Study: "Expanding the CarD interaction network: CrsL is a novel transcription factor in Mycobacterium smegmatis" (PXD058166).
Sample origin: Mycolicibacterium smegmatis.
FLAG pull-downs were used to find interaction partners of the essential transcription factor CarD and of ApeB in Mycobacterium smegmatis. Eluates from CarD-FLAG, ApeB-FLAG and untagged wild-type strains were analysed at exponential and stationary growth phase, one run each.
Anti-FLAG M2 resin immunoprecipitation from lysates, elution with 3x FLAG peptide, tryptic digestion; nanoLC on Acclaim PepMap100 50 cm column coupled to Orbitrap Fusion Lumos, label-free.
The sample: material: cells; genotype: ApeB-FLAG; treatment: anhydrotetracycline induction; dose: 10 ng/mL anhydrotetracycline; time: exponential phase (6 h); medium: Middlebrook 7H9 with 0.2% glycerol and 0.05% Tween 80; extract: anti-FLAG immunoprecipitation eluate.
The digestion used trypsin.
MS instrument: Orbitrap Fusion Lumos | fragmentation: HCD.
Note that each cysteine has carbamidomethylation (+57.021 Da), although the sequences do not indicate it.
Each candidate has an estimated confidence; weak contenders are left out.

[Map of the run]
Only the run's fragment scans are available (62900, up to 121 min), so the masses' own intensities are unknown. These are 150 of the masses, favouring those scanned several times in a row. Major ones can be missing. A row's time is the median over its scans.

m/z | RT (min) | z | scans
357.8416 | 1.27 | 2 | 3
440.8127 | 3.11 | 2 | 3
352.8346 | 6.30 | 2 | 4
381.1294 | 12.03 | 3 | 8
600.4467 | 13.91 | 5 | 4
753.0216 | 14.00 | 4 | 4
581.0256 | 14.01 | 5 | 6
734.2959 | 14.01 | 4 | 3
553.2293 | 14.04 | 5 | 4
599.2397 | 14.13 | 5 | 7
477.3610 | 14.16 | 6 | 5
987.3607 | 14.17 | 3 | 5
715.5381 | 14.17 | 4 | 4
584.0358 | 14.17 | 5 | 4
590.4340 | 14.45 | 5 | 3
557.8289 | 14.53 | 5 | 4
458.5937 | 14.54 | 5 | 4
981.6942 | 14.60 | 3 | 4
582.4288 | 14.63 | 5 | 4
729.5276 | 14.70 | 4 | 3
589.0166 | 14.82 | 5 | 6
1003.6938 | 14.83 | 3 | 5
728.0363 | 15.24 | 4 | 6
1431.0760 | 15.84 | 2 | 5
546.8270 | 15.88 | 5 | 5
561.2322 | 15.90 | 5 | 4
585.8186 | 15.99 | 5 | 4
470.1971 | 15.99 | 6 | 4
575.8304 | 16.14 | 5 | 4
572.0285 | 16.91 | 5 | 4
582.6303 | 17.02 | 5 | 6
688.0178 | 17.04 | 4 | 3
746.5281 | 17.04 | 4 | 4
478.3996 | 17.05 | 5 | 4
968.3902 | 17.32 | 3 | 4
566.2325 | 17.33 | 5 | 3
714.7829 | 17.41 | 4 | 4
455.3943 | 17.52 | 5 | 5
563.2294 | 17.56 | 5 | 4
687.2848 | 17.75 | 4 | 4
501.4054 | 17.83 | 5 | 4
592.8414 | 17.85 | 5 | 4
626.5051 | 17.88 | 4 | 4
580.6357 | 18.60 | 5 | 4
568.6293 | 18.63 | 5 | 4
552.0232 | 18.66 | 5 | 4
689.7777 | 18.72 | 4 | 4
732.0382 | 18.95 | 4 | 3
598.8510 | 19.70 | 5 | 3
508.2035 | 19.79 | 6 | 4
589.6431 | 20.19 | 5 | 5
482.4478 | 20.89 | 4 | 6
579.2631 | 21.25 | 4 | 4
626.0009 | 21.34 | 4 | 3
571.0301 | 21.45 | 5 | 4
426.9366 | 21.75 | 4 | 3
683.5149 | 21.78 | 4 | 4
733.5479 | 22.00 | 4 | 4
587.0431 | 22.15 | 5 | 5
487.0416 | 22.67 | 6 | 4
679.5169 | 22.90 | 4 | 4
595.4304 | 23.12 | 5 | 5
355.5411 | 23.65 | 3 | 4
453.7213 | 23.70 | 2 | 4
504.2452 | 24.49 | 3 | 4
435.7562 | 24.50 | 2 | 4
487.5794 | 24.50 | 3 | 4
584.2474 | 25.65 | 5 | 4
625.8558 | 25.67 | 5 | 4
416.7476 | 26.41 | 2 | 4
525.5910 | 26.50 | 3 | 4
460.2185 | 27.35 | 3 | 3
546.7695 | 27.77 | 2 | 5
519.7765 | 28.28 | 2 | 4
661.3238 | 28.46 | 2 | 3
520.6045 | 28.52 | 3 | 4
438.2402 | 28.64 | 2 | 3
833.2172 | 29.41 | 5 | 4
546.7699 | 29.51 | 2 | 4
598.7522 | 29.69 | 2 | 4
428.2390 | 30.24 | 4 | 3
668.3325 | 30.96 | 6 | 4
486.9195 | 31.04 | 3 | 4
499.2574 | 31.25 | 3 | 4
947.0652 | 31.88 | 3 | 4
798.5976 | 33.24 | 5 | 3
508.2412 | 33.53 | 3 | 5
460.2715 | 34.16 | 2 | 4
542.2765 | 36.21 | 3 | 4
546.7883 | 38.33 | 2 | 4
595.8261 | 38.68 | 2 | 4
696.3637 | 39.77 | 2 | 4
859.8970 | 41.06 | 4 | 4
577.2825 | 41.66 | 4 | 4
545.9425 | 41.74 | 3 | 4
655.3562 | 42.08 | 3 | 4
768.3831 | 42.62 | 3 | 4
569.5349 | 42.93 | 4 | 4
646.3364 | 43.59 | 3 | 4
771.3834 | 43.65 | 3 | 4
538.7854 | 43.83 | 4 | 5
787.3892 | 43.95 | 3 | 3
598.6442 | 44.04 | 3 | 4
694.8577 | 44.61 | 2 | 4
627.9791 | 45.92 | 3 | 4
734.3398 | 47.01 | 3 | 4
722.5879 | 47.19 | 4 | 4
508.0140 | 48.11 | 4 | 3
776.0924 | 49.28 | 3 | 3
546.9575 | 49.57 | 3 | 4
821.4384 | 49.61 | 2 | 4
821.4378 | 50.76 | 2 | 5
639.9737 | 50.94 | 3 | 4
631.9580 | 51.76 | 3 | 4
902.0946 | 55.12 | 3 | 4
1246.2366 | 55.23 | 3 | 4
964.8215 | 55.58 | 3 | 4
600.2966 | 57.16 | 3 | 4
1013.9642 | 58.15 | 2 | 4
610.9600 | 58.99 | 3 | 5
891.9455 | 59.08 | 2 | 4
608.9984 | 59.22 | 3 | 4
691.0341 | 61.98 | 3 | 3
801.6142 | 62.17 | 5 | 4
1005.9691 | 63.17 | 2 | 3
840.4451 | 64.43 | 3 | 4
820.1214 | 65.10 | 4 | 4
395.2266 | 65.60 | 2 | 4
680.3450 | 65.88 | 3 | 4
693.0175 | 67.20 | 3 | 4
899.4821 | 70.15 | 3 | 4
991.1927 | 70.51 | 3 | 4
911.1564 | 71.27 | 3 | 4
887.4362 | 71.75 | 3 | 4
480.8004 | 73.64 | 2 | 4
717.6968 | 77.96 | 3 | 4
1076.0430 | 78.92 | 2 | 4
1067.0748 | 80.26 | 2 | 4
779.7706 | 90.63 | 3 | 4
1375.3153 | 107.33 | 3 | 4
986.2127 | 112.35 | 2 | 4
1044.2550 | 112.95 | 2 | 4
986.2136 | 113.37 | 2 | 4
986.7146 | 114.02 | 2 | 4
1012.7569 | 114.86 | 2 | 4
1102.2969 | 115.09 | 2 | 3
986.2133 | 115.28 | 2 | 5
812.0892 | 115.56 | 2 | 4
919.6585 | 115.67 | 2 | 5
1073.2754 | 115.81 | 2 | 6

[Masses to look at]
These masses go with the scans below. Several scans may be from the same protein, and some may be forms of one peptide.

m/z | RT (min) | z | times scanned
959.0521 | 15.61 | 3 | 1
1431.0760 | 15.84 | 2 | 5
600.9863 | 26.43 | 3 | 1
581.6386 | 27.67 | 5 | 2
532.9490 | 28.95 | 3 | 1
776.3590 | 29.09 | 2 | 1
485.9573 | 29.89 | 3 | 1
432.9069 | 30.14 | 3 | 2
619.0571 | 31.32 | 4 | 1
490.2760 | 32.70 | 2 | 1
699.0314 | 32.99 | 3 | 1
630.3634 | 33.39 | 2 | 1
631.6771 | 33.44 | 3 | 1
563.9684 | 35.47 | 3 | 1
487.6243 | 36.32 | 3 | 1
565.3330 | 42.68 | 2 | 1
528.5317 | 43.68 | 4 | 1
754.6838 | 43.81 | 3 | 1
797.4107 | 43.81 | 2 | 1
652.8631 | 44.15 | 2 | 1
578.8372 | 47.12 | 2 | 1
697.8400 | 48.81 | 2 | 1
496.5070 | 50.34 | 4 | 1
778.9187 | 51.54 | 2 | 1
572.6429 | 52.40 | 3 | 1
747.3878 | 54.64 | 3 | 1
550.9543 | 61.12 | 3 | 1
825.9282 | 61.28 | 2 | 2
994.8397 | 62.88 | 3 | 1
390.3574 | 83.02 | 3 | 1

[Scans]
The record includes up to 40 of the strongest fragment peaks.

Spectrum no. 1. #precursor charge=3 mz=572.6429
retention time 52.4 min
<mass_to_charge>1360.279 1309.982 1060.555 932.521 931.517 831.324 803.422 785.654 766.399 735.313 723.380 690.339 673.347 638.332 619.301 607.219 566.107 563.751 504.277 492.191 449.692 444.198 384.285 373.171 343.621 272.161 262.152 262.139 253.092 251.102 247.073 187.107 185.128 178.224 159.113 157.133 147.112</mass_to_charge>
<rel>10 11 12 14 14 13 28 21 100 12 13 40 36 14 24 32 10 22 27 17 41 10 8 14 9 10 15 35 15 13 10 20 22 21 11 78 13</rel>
Identified fragments: y2 262.152, y4 504.277, y5 619.301, y6 690.339, y7 803.422, y8 931.517, y9 1060.555, y12(2+) 673.347, y14(2+) 766.399, b2 185.128, b3 272.161, a2 157.133, int. SV-CO 159.113, int. SV 187.107, int. SVAD 373.171, y8 iso1 932.521
Best candidate: ALSVADVEKIADLESR - 0.99

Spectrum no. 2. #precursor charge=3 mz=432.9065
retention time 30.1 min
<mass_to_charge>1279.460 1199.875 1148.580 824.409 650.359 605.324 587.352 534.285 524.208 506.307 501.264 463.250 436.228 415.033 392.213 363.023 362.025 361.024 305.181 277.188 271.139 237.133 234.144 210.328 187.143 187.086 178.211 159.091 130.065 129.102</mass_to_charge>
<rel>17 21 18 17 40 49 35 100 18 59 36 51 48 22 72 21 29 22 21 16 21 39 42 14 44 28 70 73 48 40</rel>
Identified fragments: y2 234.144, y3 305.181, y4 392.213, y5 463.250, y6 534.285, y7 605.324, b2 237.133, b5 506.307, y1-H2O 129.102, Imm-W 159.091
Best candidate: VHVGLWAAASASK - 0.99

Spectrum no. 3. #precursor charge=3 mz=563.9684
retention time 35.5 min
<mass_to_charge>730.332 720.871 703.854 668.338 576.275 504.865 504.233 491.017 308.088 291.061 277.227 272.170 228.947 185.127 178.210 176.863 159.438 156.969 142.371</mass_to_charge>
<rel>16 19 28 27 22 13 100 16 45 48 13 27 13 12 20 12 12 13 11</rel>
Identified fragments: y2 272.170, y10(2+) 576.275, y12(2+) 668.338, y13(2+) 703.854
Best candidate: VAIAALDVNDHEAVPR - 0.90

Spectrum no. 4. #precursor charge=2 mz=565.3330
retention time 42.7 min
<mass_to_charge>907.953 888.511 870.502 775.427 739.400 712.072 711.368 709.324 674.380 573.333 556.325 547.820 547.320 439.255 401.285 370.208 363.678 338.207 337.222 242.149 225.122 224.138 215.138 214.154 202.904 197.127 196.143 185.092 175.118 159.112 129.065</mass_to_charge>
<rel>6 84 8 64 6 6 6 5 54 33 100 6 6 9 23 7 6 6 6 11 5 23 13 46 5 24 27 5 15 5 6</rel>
Identified fragments: y1 175.118, y3 401.285, y5 573.333, y6 674.380, y7 775.427, y8 888.511, b2 242.149, y8-H2O 870.502, b2-H2O 224.138, b2-NH3 225.122, b3-H2O 337.222, b3-NH3 338.207, b4-NH3 439.255, b7-H2O 711.368, a2 214.154, prec-H2O(2+) 556.325, int. LT-H2O 197.127, int. LT 215.138
Best candidate: QILTTGDLLR - 0.99

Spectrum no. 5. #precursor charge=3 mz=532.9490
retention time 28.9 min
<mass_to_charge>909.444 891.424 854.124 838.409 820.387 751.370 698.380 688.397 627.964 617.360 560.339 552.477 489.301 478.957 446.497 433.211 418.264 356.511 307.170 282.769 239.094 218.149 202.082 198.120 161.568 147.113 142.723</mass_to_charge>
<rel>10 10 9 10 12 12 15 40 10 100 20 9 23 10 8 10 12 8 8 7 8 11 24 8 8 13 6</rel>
Identified fragments: y1 147.113, y2 218.149, y4 418.264, y5 489.301, y6 560.339, y7 617.360, y8 688.397, y15(2+) 698.380, b2 202.082, b7 751.370, b8 838.409, b9 909.444, b8-H2O 820.387, b9-H2O 891.424
Best candidate: SNLGHLESAAGAASLAK - 0.99

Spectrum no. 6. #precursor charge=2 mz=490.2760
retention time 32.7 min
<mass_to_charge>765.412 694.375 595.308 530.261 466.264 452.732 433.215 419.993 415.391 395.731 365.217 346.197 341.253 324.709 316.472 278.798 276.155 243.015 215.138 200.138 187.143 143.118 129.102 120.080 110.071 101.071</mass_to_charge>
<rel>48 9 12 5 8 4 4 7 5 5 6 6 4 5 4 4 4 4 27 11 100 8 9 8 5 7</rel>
Identified fragments: y3 365.217, y4 466.264, y5 595.308, y6 694.375, y7 765.412, b2 215.138, y1-H2O 129.102, y2-H2O 200.138, a2 187.143, Imm-F 120.080
Best candidate: TLAVETFAK - 0.99

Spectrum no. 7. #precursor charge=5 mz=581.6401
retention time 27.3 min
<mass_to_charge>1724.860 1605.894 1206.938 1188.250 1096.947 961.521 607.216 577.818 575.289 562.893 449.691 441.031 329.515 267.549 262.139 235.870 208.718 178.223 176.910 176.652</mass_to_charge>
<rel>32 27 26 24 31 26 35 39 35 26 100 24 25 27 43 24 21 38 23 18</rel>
Identified fragments: none made
Best candidate: none found

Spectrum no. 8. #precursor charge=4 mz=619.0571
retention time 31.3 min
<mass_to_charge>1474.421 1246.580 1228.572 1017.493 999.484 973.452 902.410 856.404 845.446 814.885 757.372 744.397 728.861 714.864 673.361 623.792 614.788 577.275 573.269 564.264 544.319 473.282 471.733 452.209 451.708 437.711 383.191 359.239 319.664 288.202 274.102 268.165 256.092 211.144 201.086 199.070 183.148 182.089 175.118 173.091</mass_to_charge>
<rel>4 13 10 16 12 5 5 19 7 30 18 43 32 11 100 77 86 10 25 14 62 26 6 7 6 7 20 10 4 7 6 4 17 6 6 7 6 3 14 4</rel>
Identified fragments: y1 175.118, y2 288.202, y3 359.239, y4 473.282, y5 544.319, y6 673.361, y7 744.397, y8 845.446, y10 1017.493, b8 902.410, b8(2+) 451.708, b9 973.452, b11(2+) 573.269, b12 1246.580, b12(2+) 623.792, b14(2+) 728.861, b15(2+) 757.372, b16(2+) 814.885, b17(3+) 577.275, y9-H2O(2+) 471.733, y10-H2O 999.484, b11-H2O(2+) 564.264, b12-H2O 1228.572, b12-H2O(2+) 614.788, b17-H2O(2+) 856.404, int. AT 173.091, int. PI-CO 183.148, int. AE 201.086, int. PI 211.144, int. GDT-H2O 256.092, int. PIG 268.165, int. GDT 274.102, int. PIGD 383.191, b8(2+) iso1 452.209
Best candidate: DIDHVNAHATATPIGDTAEANALR - 0.99

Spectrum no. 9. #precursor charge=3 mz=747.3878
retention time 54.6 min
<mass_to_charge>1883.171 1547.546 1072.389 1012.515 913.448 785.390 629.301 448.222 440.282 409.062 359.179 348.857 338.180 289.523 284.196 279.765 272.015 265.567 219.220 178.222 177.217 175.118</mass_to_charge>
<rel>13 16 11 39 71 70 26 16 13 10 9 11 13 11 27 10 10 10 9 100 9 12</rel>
Identified fragments: y1 175.118, y2 338.180, y4 629.301, y6 785.390, y7 913.448, y8 1012.515, b3 284.196, b5 440.282
Best candidate: VAIVGVGNCASSLVQGVQYYR - 0.90

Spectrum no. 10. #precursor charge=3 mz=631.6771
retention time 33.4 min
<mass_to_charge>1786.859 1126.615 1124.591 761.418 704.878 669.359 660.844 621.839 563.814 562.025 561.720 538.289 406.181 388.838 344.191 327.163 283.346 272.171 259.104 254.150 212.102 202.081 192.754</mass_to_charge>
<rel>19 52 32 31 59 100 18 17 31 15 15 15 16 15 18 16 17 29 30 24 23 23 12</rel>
Identified fragments: y10 1126.615, y10(2+) 563.814, y12(2+) 669.359, y13(2+) 704.878, y14(2+) 761.418, b2 202.081, b3 259.104, y12-NH3(2+) 660.844, int. PN 212.102
Best candidate: SNGLLAPNPDAQAEVLRK - 0.90

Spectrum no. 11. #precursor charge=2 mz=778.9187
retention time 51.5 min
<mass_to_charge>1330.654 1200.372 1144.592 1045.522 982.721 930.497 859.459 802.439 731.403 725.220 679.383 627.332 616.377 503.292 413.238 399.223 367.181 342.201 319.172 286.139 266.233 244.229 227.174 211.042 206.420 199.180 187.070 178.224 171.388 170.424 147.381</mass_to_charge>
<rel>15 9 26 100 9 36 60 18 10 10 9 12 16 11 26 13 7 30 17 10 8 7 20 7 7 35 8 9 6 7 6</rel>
Identified fragments: y3 319.172, y5 503.292, y6 616.377, y7 731.403, y8 802.439, y9 859.459, y10 930.497, y11 1045.522, y12 1144.592, y14 1330.654, b2 227.174, b3 342.201, b4 413.238, b6 627.332, a2 199.180, int. DA 187.070, int. DAV 286.139, int. LDAV 399.223
Best candidate: LLDAVDAGADLAIGSR - 0.99

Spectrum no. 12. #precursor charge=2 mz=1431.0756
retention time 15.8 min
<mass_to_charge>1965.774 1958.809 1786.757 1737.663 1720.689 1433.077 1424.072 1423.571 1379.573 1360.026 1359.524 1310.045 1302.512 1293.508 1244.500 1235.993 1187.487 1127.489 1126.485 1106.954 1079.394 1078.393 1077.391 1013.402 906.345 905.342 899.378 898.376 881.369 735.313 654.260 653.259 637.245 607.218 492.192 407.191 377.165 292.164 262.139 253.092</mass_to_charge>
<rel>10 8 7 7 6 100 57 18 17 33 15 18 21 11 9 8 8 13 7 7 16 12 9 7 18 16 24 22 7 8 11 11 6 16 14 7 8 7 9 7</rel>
Identified fragments: none made
Best candidate: unidentified

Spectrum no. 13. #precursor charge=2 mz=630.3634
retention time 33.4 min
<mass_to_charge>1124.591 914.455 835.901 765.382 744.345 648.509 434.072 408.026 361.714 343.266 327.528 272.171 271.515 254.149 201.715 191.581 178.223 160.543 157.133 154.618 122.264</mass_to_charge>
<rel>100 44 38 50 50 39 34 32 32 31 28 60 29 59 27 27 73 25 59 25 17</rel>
Identified fragments: none made
Best candidate: unidentified

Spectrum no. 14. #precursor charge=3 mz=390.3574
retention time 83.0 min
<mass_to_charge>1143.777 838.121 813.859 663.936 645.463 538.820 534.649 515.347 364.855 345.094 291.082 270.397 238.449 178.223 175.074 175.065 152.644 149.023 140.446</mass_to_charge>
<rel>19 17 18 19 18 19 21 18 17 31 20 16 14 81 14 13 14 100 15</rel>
Identified fragments: none made
Best candidate: unidentified

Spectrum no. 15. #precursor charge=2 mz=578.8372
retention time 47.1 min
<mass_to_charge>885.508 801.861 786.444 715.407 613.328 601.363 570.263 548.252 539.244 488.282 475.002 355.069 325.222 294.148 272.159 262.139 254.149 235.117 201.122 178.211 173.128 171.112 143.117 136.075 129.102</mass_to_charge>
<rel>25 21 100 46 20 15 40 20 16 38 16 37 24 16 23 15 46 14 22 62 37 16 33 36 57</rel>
Identified fragments: y4 488.282, y5 601.363, y6 715.407, y7 786.444, y8 885.508, b2 171.112, b3 272.159, b3-H2O 254.149, a2 143.117, int. TV-CO 173.128, int. TV 201.122
Best candidate: GLTVANLAELR - 0.99

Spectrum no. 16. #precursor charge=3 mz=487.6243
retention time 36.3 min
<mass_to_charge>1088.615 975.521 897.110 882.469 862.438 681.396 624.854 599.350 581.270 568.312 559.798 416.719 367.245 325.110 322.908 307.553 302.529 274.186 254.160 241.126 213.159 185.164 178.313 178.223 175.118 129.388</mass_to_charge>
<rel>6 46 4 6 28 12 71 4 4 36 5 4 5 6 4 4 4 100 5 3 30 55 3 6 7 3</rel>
Identified fragments: y1 175.118, y2 274.186, y5 599.350, y8 882.469, y10(2+) 568.312, y11(2+) 624.854, y12(2+) 681.396, b2 213.159, y10-NH3(2+) 559.798, a2 185.164, int. PR 254.160, int. LPR 367.245
Best candidate: VILPRPGEPLDVR - 0.99

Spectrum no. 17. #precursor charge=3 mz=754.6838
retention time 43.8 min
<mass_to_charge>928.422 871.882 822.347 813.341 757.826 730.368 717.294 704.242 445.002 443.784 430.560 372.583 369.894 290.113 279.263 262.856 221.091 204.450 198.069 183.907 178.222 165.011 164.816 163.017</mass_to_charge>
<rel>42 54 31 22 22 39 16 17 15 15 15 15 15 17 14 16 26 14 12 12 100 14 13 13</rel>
Identified fragments: y6 730.368, y14(2+) 757.826, y15(2+) 822.347, y16(2+) 871.882, y17(2+) 928.422, b2 221.091, y15-H2O(2+) 813.341, b3-H2O 290.113
Best candidate: GYSVLVEMDADGSHAPEELSR - 0.90

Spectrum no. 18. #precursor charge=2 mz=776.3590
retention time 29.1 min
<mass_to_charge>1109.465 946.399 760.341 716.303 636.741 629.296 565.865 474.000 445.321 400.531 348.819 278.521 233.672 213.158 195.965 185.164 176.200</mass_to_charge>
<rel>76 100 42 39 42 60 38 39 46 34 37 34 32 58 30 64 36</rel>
Identified fragments: y6 629.296, y7 760.341, y9 946.399, y10 1109.465, b2 213.158, a2 185.164
Best candidate: IVETYDAMNEGGPR - 0.90

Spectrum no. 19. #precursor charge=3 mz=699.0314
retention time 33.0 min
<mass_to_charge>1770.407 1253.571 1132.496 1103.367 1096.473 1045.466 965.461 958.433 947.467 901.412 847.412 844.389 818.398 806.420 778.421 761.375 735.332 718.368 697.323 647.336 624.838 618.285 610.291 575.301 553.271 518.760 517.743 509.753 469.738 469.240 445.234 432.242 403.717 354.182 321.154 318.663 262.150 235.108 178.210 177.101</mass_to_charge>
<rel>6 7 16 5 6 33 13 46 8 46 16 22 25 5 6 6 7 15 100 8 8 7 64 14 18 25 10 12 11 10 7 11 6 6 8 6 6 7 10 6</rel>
Identified fragments: y4 432.242, y7 718.368, y8 847.412, b5(2+) 318.663, b6(2+) 354.182, b7 806.420, b7(2+) 403.717, b9(2+) 518.760, b10(2+) 575.301, b11(2+) 624.838, b8-H2O(2+) 445.234, b9-H2O(2+) 509.753
Best candidate: NDRIHAVTELVEGQTPSTK - 0.90

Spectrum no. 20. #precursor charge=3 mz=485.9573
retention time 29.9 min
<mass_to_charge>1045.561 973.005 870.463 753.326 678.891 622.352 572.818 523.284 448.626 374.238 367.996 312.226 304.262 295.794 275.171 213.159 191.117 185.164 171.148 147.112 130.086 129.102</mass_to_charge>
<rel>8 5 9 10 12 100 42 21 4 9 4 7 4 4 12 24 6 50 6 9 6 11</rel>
Identified fragments: y1 147.112, y3 275.171, y4 374.238, y10 1045.561, y10(2+) 523.284, y11(2+) 572.818, y12(2+) 622.352, y13(2+) 678.891, b2 213.159, b3 312.226, y1-H2O 129.102, y1-NH3 130.086, a2 185.164
Best candidate: VLVVIGRTDEVGAK - 0.99

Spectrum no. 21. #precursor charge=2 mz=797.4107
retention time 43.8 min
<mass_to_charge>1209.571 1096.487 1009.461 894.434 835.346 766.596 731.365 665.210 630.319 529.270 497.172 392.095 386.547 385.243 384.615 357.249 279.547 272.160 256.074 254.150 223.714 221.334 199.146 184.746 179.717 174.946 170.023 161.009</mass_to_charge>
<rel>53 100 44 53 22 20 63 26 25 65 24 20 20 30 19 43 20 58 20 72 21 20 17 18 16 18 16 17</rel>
Identified fragments: y5 529.270, y6 630.319, y7 731.365, y8 894.434, y9 1009.461, y10 1096.487, y11 1209.571, b3 272.160, b4 385.243, b3-H2O 254.150, a4 357.249
Best candidate: LSALLSDYTTPAEGR - 0.99

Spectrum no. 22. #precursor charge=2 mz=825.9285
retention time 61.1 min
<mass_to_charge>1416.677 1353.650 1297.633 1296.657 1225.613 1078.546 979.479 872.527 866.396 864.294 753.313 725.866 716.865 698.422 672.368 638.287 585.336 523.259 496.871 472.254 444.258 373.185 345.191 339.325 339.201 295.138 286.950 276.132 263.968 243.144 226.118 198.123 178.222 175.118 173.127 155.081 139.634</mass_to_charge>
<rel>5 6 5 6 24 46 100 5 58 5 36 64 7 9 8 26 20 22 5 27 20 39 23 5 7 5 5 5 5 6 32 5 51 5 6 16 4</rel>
Identified fragments: y1 175.118, y4 523.259, y5 638.287, y6 753.313, y7 866.396, y8 979.479, y9 1078.546, y10 1225.613, y11 1296.657, y13(2+) 725.866, b7 672.368, y13-H2O(2+) 716.865, a2 173.127, int. PG 155.081, int. PGA 226.118, int. GAF 276.132, int. PGAF 373.185, int. PGAFV 472.254, int. PGAFVL 585.336
Best candidate: LSPGAFVLLDDYANR - 0.99

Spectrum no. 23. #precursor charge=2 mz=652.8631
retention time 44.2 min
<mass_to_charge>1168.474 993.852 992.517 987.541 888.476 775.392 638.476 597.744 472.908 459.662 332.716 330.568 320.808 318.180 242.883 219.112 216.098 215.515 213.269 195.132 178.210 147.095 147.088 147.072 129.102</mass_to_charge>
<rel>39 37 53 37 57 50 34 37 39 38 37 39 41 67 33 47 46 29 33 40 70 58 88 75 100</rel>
Identified fragments: y9 775.392, y10 888.476, y11 987.541, b2 219.112, b3 318.180, y1-H2O 129.102, int. GTG 216.098
Best candidate: FAVVIGTGLGGGEK - 0.90

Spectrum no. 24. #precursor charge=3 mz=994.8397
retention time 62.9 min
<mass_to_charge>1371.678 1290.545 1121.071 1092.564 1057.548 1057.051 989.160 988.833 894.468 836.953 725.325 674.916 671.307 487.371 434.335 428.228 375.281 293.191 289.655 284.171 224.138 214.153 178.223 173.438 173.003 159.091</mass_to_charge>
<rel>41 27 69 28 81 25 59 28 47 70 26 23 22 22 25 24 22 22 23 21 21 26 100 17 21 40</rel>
Identified fragments: y17(2+) 836.953, y18(2+) 894.468, y21(2+) 1057.051, y22(2+) 1092.564, y23(2+) 1121.071, b3 428.228, b5 671.307, b2-H2O 224.138, b6-NH3 725.325, a2 214.153, prec-H2O(3+) 988.833, prec-NH3(3+) 989.160, Imm-W 159.091
Best candidate: QLWENAGAPEVDPDRFAVVIGTGLGGGEK - 0.90

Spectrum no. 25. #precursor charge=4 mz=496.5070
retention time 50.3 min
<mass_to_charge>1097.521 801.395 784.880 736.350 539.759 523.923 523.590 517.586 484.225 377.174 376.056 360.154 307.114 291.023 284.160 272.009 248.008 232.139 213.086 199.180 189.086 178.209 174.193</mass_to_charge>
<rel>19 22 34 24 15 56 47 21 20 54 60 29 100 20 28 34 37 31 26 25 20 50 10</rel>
Identified fragments: y2 232.139, y4 484.225, y7 801.395, y13(2+) 736.350, y14(2+) 784.880, y14(3+) 523.590, b2 189.086, y10-H2O(2+) 539.759, b3-H2O 284.160, int. PDF 360.154, y14(3+) iso1 523.923
Best candidate: STIIPDFIGHTFAVHDGR - 0.90

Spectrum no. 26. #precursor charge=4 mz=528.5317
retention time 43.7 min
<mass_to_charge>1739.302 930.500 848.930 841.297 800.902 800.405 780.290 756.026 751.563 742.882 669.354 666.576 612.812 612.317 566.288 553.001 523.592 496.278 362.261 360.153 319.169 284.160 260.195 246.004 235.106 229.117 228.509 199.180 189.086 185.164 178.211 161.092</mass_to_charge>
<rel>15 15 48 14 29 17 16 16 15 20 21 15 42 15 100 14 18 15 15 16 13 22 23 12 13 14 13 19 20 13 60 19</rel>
Compared with scan 25, the neutral mass is about 128.10 Da heavier. The peaks in common include that scan's b2. Shifted by that mass, divided by the ion's charge: scan 25's y4 to 612.317 (y5 here), y13(2+) to 800.405 (y14(2+) here), y14(2+) to 848.930 (y15(2+) here), y14(3+) to 566.288 (y15(3+) here).
Identified fragments: y5 612.317, y11(2+) 612.812, y12(2+) 669.354, y13(2+) 742.882, y14(2+) 800.405, y15(2+) 848.930, y15(3+) 566.288, b2 189.086, b3-H2O 284.160, a2 161.092, int. PDF 360.153, y14(2+) iso1 800.902
Best candidate: STIIPDFIGHTFAVHDGRK - 0.90

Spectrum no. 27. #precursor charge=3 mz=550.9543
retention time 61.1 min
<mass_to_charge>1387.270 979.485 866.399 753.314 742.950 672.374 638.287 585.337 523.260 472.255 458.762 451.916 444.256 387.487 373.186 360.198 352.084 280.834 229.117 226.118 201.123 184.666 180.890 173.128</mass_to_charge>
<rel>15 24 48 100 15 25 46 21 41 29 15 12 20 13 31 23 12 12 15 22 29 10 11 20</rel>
The same neutral mass as scan 22, at another charge and at about the same time. Recurring here: that scan's b7, y4, y5, y6, y7 and y8.
Identified fragments: y3 360.198, y4 523.260, y5 638.287, y6 753.314, y7 866.399, y8 979.485, b2 201.123, b7 672.374, a2 173.128, int. PGA 226.118, int. LD 229.117, int. PGAF 373.186, int. PGAFV 472.255, int. PGAFVL 585.337
Best candidate: LSPGAFVLLDDYANR - 0.99

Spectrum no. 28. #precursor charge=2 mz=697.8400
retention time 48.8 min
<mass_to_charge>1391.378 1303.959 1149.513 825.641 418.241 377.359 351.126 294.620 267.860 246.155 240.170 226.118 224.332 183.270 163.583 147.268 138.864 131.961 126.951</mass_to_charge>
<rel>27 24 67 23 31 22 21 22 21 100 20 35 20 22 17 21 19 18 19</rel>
Identified fragments: none made
Best candidate: no confident match

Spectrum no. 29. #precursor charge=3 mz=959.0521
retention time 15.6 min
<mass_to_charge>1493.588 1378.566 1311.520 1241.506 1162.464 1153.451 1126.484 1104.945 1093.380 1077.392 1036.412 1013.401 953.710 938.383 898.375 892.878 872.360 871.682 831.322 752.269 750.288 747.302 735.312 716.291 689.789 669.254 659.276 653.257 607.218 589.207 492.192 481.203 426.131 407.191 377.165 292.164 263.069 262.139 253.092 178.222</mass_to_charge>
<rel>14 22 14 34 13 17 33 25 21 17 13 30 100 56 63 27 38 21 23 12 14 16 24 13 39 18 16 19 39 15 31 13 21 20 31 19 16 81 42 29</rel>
Identified fragments: none made
Best candidate: no confident match

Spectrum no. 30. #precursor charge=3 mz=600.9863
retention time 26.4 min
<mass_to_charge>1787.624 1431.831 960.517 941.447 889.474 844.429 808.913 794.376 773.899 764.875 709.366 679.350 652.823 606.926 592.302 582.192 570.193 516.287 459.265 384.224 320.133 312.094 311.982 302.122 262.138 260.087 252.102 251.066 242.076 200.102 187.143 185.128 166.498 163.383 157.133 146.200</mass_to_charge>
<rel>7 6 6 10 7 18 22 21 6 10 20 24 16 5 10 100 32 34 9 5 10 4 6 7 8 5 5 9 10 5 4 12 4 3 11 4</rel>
Identified fragments: y8 889.474, y9 960.517, y12(2+) 652.823, y13(2+) 709.366, y15(2+) 808.913, y16(2+) 844.429, b2 185.128, b4 384.224, y14-NH3(2+) 764.875, a2 157.133
Best candidate: IAAQLSEQAGSEAERIK - 0.90

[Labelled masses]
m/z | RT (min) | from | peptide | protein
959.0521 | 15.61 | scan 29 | no label | -
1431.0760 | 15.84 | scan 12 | no label | -
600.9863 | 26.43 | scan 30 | IAAQLSEQAGSEAERIK | atpFH
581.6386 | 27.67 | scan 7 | no label | -
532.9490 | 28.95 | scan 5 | SNLGHLESAAGAASLAK | pks13
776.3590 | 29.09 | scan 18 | IVETYDAMNEGGPR | kasA
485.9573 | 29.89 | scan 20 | VLVVIGRTDEVGAK | rplD
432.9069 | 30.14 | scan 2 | VHVGLWAAASASK | rmt3
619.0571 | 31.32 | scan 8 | DIDHVNAHATATPIGDTAEANALR | kasA
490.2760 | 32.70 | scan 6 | TLAVETFAK | AAA_3 ATPase associated with various cellular activities (I7FDE1)
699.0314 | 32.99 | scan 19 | NDRIHAVTELVEGQTPSTK | rplD
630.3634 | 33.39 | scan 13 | no label | -
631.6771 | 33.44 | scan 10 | SNGLLAPNPDAQAEVLRK | pks13
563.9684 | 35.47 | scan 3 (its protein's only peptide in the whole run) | VAIAALDVNDHEAVPR | Short-chain dehydrogenase/reductase SDR (I7G801) (rests on one peptide)
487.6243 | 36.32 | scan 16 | VILPRPGEPLDVR | glfT2
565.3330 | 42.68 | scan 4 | QILTTGDLLR | AAA_3 ATPase associated with various cellular activities (I7FDE1)
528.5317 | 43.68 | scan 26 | STIIPDFIGHTFAVHDGRK | rpsS
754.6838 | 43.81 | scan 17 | GYSVLVEMDADGSHAPEELSR | ppm1
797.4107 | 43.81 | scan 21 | LSALLSDYTTPAEGR | atpFH
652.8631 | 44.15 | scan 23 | FAVVIGTGLGGGEK | kasA
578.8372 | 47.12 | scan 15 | GLTVANLAELR | rplJ
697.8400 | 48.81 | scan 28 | no label | -
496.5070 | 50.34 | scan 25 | STIIPDFIGHTFAVHDGR | rpsS
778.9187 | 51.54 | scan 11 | LLDAVDAGADLAIGSR | ppm1
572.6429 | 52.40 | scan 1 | ALSVADVEKIADLESR | rplJ
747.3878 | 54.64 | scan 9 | VAIVGVGNCASSLVQGVQYYR | ino1
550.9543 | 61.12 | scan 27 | LSPGAFVLLDDYANR | rmt3
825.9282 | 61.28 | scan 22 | LSPGAFVLLDDYANR | rmt3
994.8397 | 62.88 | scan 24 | QLWENAGAPEVDPDRFAVVIGTGLGGGEK | kasA
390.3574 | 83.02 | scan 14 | no label | -

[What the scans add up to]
- Scans 1 and 15: 2 peptides of Large ribosomal subunit protein uL10 (rplJ, A0QS62). These scans cover residues 30-40 and 114-129 of its 175 residues.
- Scans 2, 22 and 27: 2 peptides of Rmt3 (rmt3, Q2YHH8). These scans cover residues 107-119 and 247-261 of its 296 residues.
- Scans 4 and 6: 2 peptides of AAA_3 ATPase associated with various cellular activities (MSMEI_3066, I7FDE1). These scans cover residues 94-102 and 240-249 of its 387 residues.
- Scans 5 and 10: 2 peptides of Polyketide synthase PKS13 (pks13, I7FMV0). These scans cover residues 393-410 and 464-480 of its 1841 residues.
- Scans 8, 18, 23 and 24: 4 peptides of 3-oxoacyl-(Acyl-carrier-protein) synthase 1 KasA (kasA, I7FPP0). These scans cover residues 93-135 and 304-327 of its 416 residues.
- Scans 11 and 17: 2 peptides of Polyprenol monophosphomannose synthase (ppm1, A0QZ12). These scans cover residues 105-141 of its 265 residues.
- Scans 19 and 20: 2 peptides of Large ribosomal subunit protein uL4 (rplD, A0QSD2). These scans cover residues 121-139 and 154-167 of its 215 residues.
- Scans 21 and 30: 2 peptides of ATP synthase subunit b-delta (atpFH, A0R203). These scans cover residues 83-99 and 309-323 of its 445 residues.
- Scans 25 and 26: 2 peptides of Small ribosomal subunit protein uS19 (rpsS, A0QSD5). These scans cover residues 38-56 of its 93 residues.